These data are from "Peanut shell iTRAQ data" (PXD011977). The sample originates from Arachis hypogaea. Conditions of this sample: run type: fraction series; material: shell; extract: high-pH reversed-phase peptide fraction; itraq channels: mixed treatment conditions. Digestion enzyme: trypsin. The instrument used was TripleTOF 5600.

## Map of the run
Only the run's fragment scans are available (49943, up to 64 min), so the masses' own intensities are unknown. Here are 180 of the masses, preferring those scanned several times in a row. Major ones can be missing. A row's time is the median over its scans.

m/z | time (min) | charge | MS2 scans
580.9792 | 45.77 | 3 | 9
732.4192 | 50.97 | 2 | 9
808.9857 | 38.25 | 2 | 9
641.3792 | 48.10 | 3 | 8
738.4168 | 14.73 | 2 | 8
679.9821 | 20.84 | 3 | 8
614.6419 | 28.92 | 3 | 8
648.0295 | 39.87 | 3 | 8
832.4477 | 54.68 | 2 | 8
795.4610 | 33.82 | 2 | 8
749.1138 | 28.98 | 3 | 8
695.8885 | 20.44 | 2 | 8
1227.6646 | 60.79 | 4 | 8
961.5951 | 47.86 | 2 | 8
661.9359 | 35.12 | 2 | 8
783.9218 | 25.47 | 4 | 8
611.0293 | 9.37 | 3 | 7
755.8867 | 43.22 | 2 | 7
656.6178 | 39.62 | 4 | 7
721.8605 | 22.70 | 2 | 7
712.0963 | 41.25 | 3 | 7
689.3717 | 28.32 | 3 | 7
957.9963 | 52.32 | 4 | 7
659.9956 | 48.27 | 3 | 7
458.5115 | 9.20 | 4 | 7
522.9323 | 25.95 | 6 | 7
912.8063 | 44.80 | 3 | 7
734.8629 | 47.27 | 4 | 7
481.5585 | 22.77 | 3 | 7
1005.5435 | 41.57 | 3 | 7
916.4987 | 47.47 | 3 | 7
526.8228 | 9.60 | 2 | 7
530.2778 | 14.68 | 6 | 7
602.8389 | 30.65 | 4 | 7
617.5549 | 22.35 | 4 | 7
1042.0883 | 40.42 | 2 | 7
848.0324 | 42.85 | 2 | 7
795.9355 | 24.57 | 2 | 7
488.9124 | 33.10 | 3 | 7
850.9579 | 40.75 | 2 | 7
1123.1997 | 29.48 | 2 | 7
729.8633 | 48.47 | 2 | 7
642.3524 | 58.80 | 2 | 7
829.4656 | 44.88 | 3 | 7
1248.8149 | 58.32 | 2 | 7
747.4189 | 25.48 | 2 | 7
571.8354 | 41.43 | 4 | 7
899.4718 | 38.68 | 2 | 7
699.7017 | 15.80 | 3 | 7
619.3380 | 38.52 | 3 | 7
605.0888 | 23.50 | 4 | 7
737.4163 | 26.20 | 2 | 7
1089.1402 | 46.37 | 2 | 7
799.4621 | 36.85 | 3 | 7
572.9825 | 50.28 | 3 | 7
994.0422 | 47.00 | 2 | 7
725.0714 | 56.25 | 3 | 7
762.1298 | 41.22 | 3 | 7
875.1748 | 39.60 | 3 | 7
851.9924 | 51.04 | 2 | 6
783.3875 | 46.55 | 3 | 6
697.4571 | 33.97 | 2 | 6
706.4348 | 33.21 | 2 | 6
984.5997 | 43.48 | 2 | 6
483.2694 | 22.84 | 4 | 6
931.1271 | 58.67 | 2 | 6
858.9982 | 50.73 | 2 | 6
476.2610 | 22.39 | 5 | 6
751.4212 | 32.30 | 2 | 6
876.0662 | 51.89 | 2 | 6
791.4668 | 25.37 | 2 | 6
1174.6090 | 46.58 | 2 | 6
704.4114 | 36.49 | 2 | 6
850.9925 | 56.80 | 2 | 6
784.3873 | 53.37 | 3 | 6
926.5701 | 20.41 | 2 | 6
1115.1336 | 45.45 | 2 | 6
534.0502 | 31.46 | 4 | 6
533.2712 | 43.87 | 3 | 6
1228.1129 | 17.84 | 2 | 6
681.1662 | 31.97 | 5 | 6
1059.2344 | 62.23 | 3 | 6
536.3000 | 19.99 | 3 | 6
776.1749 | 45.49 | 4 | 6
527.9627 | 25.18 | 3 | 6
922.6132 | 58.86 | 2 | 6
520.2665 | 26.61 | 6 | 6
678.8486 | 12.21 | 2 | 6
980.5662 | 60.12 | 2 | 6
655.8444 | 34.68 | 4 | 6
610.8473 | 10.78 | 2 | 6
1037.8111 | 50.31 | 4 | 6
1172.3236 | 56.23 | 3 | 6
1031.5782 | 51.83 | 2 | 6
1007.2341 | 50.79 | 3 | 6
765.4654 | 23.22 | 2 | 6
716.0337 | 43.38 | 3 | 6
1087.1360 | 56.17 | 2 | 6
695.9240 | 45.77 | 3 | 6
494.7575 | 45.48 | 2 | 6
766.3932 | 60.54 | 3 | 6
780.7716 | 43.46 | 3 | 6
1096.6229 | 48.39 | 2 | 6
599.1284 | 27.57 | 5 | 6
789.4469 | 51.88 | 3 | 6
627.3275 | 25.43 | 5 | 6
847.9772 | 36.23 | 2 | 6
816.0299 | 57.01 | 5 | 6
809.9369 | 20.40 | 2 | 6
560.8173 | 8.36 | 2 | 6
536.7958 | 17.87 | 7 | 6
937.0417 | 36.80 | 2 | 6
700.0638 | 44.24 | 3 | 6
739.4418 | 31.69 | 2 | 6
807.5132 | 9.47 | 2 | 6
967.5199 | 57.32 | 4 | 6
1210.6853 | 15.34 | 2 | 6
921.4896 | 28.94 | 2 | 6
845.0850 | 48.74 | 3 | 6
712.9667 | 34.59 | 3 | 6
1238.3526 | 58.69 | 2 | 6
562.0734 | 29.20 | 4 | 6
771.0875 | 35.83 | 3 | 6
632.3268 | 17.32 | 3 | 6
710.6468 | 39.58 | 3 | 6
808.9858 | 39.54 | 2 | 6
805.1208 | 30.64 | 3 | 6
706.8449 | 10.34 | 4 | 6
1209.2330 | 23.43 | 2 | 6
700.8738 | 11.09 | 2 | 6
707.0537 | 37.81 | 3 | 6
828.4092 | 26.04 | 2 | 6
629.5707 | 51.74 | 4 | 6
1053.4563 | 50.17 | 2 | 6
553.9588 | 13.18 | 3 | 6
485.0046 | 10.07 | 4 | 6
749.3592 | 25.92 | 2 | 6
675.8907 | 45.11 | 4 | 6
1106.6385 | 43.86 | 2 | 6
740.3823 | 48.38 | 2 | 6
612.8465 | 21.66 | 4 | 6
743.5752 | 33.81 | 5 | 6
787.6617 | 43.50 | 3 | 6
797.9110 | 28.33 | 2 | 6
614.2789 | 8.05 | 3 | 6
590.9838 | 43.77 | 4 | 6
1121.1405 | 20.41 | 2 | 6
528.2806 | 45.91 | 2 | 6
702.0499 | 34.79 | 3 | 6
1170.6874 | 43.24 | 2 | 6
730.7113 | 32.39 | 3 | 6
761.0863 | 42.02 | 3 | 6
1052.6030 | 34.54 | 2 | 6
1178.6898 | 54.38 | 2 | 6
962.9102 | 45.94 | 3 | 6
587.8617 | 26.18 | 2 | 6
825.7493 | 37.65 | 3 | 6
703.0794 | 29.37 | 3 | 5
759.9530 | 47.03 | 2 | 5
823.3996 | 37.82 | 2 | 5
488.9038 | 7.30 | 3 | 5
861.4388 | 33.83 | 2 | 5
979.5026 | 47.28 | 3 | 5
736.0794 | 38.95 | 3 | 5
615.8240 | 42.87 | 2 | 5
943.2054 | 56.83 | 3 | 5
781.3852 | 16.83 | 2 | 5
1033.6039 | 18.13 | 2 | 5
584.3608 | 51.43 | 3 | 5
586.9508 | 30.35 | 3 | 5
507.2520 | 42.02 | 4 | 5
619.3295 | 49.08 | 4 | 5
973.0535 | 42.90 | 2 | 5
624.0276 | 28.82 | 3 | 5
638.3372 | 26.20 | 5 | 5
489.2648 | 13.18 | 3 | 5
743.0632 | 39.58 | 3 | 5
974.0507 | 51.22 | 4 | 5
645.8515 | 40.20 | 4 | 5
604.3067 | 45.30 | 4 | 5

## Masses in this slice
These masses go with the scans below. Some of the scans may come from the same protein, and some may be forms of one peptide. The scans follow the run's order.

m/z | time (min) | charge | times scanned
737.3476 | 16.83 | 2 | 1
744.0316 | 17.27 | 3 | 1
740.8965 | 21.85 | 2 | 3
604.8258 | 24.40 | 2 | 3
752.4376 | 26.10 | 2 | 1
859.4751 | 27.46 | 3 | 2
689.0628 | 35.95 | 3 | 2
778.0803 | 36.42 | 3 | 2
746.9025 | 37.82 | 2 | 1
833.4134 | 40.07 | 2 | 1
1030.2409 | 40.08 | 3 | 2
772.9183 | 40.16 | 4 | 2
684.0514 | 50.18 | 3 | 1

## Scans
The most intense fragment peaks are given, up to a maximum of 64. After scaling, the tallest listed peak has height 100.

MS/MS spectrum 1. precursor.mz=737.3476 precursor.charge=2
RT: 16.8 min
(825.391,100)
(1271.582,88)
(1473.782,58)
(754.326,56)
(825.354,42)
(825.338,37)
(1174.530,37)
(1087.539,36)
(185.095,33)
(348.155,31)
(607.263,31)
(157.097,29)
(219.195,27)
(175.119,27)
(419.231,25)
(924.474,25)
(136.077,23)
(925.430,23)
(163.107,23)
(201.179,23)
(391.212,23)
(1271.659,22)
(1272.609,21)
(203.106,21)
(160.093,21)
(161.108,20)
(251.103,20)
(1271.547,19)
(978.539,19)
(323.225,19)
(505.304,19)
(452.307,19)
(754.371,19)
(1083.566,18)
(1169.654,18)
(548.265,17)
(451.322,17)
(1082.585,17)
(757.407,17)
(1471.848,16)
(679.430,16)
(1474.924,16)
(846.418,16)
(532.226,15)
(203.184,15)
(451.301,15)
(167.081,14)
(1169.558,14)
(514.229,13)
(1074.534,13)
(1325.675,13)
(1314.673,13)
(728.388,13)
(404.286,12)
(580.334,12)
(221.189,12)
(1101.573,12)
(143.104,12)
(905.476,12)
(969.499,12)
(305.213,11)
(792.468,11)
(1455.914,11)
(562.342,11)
Possible peptides: not identified

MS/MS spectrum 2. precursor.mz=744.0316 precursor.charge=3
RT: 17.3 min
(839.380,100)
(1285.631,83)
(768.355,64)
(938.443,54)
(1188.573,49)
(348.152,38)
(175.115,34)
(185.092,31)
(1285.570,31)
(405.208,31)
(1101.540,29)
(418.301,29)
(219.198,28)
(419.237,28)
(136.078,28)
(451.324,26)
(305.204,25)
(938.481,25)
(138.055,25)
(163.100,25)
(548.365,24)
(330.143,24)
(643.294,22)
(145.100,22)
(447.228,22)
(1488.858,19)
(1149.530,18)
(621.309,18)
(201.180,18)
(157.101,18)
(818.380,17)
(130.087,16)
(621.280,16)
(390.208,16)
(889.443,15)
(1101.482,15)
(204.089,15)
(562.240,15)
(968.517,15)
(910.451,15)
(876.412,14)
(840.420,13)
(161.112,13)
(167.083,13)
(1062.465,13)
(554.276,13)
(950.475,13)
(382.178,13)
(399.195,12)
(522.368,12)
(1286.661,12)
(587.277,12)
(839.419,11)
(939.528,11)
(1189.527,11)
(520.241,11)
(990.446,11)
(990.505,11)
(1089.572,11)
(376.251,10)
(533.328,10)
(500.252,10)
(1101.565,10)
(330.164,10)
Possible peptides:
* (itraq8)-IYGQDSISGESNLGDGASR - fairly confident
Interpreted peaks:
136.078 immonium Y
390.208 y4
418.301 b1
876.412 y9
950.475 b6-H2O
968.517 b6
1062.465 y11
1149.530 y12

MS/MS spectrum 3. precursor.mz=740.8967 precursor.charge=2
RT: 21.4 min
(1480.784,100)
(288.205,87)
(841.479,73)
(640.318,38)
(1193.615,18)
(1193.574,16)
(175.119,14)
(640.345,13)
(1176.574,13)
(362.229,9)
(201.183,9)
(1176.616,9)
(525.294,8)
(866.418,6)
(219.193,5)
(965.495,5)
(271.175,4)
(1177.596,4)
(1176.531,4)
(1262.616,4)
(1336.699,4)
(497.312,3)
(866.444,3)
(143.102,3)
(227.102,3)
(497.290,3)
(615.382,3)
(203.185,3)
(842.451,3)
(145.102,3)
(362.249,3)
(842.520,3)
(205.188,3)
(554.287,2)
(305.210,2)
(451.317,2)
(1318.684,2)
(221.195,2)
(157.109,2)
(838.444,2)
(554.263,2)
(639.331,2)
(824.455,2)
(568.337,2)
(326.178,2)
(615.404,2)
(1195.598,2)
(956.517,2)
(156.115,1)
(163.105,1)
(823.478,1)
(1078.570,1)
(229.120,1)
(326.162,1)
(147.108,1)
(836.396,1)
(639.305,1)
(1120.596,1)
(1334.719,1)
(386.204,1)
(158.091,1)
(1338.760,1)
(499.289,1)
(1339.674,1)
Possible peptides:
* (itraq8)-GYDPEVIDIR - confident
Interpreted peaks:
157.109 y1-H2O
158.091 y1-NH3
175.119 y1
227.102 internal PE
229.120 internal EV
271.175 y2-NH3
288.205 y2
305.210 whole tag
362.229 b1
386.204 y3-NH3
497.312 a2
499.289 y4-NH3
525.294 b2
615.382 y5
640.318 b3
823.478 y7-H2O
824.455 y7-NH3
841.479 y7
866.418 b5
956.517 y8
965.495 b6
1078.570 b7
1193.615 b8
1480.784 precursor

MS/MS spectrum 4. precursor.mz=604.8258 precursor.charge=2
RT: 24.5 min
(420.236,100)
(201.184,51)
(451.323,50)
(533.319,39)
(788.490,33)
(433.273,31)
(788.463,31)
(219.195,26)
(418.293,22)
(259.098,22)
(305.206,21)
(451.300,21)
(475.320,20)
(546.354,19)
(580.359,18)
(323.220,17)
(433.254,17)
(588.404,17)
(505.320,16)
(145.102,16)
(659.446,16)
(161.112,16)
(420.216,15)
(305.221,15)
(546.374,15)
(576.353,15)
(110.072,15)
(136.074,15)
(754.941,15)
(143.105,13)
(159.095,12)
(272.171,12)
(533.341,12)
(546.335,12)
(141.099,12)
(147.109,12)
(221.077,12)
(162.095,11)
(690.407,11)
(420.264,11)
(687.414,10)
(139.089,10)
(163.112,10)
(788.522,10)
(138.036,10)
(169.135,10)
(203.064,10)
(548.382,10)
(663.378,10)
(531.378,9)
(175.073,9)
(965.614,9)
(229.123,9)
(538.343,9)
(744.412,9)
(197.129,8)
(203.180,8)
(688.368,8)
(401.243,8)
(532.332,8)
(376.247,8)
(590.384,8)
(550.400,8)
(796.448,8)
Possible peptides:
* (itraq8)-QLIELSDS - fairly confident
Interpreted peaks:
203.064 y2-H2O
221.077 y2
433.273 b1
546.354 b2
659.446 b3
788.490 b4

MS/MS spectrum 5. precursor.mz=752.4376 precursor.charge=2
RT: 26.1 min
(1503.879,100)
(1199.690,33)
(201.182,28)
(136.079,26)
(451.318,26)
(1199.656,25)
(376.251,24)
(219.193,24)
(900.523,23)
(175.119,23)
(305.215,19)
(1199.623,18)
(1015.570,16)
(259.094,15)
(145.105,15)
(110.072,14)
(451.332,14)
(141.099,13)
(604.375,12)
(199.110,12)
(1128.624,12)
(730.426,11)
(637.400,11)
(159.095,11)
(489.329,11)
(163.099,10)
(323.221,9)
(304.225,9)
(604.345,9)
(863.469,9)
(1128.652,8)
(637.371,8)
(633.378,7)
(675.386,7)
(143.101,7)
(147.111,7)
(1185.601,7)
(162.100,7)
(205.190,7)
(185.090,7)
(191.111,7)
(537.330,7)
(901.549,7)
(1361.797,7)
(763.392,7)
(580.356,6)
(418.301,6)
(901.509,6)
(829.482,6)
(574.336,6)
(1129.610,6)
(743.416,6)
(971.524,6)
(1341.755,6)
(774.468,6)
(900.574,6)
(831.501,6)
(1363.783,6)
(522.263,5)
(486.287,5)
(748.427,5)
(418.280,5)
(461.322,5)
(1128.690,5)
Possible peptides:
* (itraq8)-ALDAVGVANTLR - confident
Interpreted peaks:
175.119 y1
305.215 whole tag
376.251 b1
489.329 b2
574.336 y5
675.386 b4
730.426 y7
774.468 b5
829.482 y8
831.501 b6
900.523 y9
1015.570 y10
1128.624 y11
1199.656 b10-NH3
1503.879 precursor

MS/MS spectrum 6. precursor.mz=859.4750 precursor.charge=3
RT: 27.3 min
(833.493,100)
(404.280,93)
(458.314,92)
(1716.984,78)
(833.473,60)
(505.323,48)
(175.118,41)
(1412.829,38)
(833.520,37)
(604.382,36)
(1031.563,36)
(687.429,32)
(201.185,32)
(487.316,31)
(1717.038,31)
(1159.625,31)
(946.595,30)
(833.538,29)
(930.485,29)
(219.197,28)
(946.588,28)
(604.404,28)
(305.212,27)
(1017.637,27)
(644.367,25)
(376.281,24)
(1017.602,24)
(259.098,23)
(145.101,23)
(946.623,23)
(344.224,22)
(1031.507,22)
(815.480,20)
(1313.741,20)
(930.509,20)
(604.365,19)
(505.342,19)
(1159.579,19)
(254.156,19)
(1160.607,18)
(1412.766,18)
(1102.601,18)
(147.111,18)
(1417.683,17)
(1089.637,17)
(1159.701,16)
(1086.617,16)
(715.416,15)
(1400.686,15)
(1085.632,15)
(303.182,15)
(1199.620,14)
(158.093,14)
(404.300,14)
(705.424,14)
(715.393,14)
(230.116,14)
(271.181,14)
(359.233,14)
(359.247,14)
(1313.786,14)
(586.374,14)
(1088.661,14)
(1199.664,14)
Possible peptides:
* (itraq8)-VTVTQLAAAGNSGATTNAADVALR - confident
Interpreted peaks:
158.093 y1-NH3
175.118 y1
230.116 internal TQ
271.181 y2-NH3
305.212 whole tag
359.247 y3
376.281 a1
404.280 b1
458.314 y4
487.316 b2-H2O
505.323 b2
604.404 b3
644.367 y6
687.429 b4-H2O
715.416 y7
815.480 b5-H2O
833.493 b5
930.509 y9
946.588 b6
1017.637 b7
1031.563 y10
1088.661 b8
1102.601 y11
1159.625 y12
1159.701 b9
1313.741 b11-NH3
1400.686 y15-NH3
1417.683 y15

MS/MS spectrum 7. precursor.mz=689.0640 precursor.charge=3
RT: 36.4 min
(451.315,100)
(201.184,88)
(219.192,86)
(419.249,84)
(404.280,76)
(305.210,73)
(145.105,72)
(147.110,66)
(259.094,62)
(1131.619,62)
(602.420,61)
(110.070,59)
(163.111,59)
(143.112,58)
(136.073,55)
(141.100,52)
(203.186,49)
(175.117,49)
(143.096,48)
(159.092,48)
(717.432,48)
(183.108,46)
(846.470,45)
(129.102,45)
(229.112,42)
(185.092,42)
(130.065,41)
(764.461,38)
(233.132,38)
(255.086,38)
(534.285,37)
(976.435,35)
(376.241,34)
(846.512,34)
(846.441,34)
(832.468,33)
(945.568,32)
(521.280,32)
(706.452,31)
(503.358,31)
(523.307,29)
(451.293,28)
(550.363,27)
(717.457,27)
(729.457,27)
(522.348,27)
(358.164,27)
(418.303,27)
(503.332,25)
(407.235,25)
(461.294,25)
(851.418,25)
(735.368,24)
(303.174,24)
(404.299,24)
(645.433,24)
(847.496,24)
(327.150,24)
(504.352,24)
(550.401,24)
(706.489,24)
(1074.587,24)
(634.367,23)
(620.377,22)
Possible peptides:
* (itraq8)-VVVDEVEGVEGVVK(itraq8) - confident
Interpreted peaks:
404.280 b1
451.315 y1
503.358 b2
602.420 b3
706.489 y4
717.457 b4
945.568 b6
1074.587 b7
1131.619 b8

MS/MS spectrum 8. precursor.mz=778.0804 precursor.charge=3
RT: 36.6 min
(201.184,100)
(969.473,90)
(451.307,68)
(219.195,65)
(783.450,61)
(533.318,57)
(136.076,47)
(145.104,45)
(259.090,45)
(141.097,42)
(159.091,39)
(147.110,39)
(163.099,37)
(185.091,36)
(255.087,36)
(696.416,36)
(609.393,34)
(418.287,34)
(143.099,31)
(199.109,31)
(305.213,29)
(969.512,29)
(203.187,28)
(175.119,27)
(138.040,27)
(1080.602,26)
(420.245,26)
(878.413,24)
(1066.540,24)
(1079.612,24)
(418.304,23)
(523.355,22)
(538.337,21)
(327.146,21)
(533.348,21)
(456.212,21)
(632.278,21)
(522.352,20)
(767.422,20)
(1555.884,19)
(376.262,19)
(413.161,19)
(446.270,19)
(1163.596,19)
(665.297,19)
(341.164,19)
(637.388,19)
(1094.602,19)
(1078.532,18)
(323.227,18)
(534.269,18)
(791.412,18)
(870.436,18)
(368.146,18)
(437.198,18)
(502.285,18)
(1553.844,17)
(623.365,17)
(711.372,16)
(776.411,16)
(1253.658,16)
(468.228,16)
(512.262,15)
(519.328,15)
Possible peptides:
* (itraq8)-IDFSSDPWPSISSSAK(itraq8) - confident
Interpreted peaks:
159.091 immonium W
305.213 whole tag
418.304 b1
522.352 y2
533.318 b2
609.393 y3
696.416 y4
767.422 b4
783.450 y5
969.473 b6
1066.540 b7
1080.602 y8

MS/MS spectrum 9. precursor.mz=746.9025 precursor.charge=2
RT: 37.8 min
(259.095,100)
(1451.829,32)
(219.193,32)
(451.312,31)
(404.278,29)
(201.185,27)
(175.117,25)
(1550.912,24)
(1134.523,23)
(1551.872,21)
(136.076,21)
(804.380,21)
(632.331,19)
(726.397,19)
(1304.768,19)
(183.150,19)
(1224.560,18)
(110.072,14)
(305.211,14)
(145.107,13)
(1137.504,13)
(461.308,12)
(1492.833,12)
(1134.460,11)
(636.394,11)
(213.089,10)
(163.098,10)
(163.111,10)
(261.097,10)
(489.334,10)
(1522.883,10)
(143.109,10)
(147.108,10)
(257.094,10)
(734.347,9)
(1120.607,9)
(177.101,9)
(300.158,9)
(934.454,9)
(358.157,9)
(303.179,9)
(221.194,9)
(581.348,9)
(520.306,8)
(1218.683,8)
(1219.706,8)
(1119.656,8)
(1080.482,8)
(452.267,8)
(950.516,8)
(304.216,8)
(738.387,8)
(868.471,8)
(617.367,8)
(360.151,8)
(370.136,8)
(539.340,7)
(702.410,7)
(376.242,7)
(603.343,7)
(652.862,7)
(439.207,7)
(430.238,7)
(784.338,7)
Possible peptides: unidentified

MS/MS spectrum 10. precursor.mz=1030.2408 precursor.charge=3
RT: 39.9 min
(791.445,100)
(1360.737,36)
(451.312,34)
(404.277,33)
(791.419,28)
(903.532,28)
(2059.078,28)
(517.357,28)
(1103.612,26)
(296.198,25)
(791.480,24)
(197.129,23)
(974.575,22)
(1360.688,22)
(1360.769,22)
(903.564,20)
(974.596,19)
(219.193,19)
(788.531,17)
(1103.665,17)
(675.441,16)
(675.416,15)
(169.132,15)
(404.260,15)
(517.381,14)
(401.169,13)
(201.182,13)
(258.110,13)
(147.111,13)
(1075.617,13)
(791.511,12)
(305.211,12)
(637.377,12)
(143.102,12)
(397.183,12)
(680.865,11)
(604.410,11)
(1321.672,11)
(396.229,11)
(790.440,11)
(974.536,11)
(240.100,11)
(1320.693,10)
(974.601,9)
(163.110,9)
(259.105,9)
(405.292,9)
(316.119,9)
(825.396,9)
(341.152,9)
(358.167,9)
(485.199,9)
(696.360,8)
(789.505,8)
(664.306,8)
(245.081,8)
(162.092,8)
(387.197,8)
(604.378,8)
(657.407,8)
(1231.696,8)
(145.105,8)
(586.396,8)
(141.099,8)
Possible peptides:
* (itraq8)-VISAIDAEQEPVVLGDDEIPGGEK(itraq8) - confident
Interpreted peaks:
305.211 whole tag
396.229 y5(2+)
404.277 b1
451.312 y1
517.357 b2
586.396 b3-H2O
637.377 y3
657.407 b4-H2O
675.441 b4
788.531 b5
791.445 y5
903.532 b6
974.575 b7
1075.617 a8
1103.612 b8
1231.696 b9
1360.737 b10

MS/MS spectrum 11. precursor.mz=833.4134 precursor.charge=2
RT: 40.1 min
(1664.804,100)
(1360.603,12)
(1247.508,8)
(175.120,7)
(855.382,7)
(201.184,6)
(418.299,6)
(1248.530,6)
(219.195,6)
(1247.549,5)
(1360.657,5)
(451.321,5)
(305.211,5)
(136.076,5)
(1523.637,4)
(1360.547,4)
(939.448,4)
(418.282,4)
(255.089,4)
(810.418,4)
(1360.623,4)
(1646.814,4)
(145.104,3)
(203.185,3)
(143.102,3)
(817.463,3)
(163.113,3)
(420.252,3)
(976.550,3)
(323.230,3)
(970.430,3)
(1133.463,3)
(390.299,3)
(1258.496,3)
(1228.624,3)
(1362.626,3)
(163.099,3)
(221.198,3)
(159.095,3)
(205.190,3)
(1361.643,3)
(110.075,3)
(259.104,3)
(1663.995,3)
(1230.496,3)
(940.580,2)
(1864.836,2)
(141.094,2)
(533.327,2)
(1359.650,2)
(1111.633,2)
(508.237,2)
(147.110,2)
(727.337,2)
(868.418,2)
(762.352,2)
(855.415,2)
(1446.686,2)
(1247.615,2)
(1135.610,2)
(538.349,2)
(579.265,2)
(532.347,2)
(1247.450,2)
Possible peptides:
* (itraq8)-INYDEFAAMMR selected as M+1 - confident
Interpreted peaks:
136.076 immonium Y
175.120 y1
305.211 whole tag
390.299 a1
418.299 b1
508.237 y4
532.347 b2
579.265 y5
810.418 b4
855.382 y7
970.430 y8
1133.463 y9
1228.624 b8
1230.496 y10-NH3
1247.508 y10
1359.650 b9
1664.804 precursor

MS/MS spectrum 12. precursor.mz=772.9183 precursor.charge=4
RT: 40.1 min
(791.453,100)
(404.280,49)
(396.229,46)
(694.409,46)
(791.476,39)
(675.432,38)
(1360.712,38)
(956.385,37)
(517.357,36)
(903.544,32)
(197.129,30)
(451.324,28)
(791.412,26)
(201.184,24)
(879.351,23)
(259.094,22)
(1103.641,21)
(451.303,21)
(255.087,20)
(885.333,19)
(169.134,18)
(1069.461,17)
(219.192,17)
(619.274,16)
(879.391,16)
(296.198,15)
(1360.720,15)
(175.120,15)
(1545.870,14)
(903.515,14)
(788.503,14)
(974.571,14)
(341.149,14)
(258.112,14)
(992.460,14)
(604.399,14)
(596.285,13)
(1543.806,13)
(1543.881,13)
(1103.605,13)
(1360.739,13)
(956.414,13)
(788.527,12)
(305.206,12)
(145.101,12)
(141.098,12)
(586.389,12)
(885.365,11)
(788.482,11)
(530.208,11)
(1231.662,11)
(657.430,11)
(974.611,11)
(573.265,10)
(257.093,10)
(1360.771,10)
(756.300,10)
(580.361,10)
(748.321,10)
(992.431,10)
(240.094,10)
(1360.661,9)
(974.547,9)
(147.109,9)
Same neutral mass as scan 10, in a different charge state and at about the same time. Shared peaks include that scan's b4, b5, b6, b7, b10, y1, y5 and y5(2+).
Possible peptides:
* (itraq8)-VISAIDAEQEPVVLGDDEIPGGEK(itraq8) - confident
Interpreted peaks:
296.198 internal PVV
396.229 y5(2+)
404.280 b1
451.324 y1
517.357 b2
580.361 y2
586.389 b3-H2O
604.399 b3
657.430 b4-H2O
675.432 b4
694.409 y4
788.527 b5
791.453 y5
903.544 b6
974.571 b7
1103.641 b8
1231.662 b9
1360.720 b10

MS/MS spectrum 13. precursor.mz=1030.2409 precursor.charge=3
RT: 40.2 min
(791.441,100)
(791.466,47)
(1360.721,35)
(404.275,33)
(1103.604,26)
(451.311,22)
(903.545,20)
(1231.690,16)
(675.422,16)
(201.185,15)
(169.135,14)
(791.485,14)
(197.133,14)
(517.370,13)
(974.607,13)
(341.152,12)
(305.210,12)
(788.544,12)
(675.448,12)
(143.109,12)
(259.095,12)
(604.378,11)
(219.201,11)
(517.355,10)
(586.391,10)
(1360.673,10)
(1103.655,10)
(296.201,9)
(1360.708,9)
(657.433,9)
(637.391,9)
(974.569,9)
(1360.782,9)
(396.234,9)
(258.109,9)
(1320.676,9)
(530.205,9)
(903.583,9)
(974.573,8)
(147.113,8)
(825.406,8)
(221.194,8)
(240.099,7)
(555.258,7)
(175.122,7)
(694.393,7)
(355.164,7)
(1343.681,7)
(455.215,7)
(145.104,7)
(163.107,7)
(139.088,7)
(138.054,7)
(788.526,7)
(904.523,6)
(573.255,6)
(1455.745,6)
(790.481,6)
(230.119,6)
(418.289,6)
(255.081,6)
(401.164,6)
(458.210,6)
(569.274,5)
The same precursor as scan 10 and at about the same time. Recurring here: scan 10's b6, b7, b8, b9, b10, y1, y3 and y5(2+).
Possible peptides:
* (itraq8)-VISAIDAEQEPVVLGDDEIPGGEK(itraq8) - confident
Interpreted peaks:
305.210 whole tag
396.234 y5(2+)
401.164 internal LGDD
404.275 b1
451.311 y1
455.215 internal DEIP
517.370 b2
586.391 b3-H2O
637.391 y3
657.433 b4-H2O
675.422 b4
694.393 y4
788.526 b5
791.466 y5
903.545 b6
904.523 y6
974.573 b7
1103.604 b8
1231.690 b9
1320.676 y10
1343.681 b10-NH3
1360.721 b10

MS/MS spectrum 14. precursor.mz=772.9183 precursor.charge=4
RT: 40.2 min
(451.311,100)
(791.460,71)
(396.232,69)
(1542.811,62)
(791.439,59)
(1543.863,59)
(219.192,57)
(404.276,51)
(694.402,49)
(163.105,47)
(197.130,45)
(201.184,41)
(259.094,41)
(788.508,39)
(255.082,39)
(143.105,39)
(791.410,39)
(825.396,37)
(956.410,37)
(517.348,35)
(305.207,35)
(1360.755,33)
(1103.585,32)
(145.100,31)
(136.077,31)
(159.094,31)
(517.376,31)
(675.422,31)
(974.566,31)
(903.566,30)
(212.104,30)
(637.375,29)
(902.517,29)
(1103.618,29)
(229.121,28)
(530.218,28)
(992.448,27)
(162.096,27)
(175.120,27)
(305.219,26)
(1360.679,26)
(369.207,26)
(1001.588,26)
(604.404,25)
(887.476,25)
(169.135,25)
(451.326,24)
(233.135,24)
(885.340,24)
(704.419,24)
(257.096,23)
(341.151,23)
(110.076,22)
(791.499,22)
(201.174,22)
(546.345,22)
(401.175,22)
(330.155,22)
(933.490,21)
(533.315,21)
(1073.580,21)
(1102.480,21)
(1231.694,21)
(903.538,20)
The same precursor as scan 12 and at about the same time. Recurring here: that scan's b4, b6, b7, b8, y1, y4, y5 and y5(2+).
Possible peptides:
* (itraq8)-VISAIDAEQEPVVLGDDEIPGGEK(itraq8) - confident
Interpreted peaks:
212.104 internal PGG
396.232 y5(2+)
404.276 b1
451.326 y1
604.404 b3
637.375 y3
675.422 b4
694.402 y4
788.508 b5
791.460 y5
903.538 b6
974.566 b7
1103.618 b8
1231.694 b9

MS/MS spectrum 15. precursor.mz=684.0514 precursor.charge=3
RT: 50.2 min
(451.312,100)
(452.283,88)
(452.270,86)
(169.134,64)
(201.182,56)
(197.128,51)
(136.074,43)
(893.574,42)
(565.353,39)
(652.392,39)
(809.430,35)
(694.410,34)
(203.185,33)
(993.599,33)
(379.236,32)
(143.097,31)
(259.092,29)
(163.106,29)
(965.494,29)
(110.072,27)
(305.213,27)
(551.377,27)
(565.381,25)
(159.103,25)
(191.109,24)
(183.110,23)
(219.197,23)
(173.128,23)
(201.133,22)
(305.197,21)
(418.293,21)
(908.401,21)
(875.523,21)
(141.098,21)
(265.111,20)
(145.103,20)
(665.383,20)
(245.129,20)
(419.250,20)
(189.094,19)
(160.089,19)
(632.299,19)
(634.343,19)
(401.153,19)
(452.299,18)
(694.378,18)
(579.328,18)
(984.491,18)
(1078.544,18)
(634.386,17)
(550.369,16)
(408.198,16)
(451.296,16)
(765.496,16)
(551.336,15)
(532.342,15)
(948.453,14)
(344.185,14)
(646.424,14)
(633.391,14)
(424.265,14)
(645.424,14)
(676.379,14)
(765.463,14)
Possible peptides:
* (itraq8)-FVTLIDVTYENK(itraq8) - confident
Interpreted peaks:
136.074 immonium Y
305.213 whole tag
451.312 y1
452.283 b1
565.353 y2
634.343 y8-H2O(2+)
634.386 b3-H2O
652.392 b3
694.410 y3
765.496 b4
993.599 b6

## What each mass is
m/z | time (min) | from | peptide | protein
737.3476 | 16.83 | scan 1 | unassigned | -
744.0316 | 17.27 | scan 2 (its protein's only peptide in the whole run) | (itraq8)-IYGQDSISGESNLGDGASR | Uncharacterized protein (A0A445CPR9) (rests on one peptide)
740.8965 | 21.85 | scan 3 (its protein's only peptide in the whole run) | (itraq8)-GYDPEVIDIR | pyruvate dehydrogenase (acetyl-transferring) (A0A444ZSC1) (rests on one peptide)
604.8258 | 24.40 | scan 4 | (itraq8)-QLIELSDS | a variant or close relative of acetate--CoA ligase (A0A445CT72)
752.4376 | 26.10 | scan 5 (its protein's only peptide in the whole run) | (itraq8)-ALDAVGVANTLR | FAD-binding domain-containing protein (A0A6B9VDL3) (rests on one peptide)
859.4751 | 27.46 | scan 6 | (itraq8)-VTVTQLAAAGNSGATTNAADVALR | RRM domain-containing protein (A0A445DYM4)
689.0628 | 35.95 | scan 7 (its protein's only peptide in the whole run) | (itraq8)-VVVDEVEGVEGVVK(itraq8) | Glycosyltransferase (A0A445B2T2) (rests on one peptide)
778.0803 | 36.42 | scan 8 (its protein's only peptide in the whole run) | (itraq8)-IDFSSDPWPSISSSAK(itraq8) | non-specific serine/threonine protein kinase (A0A445D743) (rests on one peptide)
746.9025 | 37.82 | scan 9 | unassigned | -
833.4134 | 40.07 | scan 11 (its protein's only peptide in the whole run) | (itraq8)-INYDEFAAMMR selected as M+1 | non-specific serine/threonine protein kinase (A0A445D743) (rests on one peptide)
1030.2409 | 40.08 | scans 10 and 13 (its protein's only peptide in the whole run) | (itraq8)-VISAIDAEQEPVVLGDDEIPGGEK(itraq8) | tRNA (guanine-N(7)-)-methyltransferase non-catalytic subunit (A0A445CKJ1) (rests on one peptide)
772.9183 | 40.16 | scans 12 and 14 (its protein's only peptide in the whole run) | (itraq8)-VISAIDAEQEPVVLGDDEIPGGEK(itraq8) | tRNA (guanine-N(7)-)-methyltransferase non-catalytic subunit (A0A445CKJ1) (rests on one peptide)
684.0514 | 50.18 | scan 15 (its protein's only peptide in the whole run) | (itraq8)-FVTLIDVTYENK(itraq8) | non-specific serine/threonine protein kinase (A0A445ENG4) (rests on one peptide)

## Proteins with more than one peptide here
- Scans 8 and 11: 2 peptides of non-specific serine/threonine protein kinase (Ahy_A05g024677, A0A445D743). These scans cover residues 288-303 and 498-508 of its 589 residues.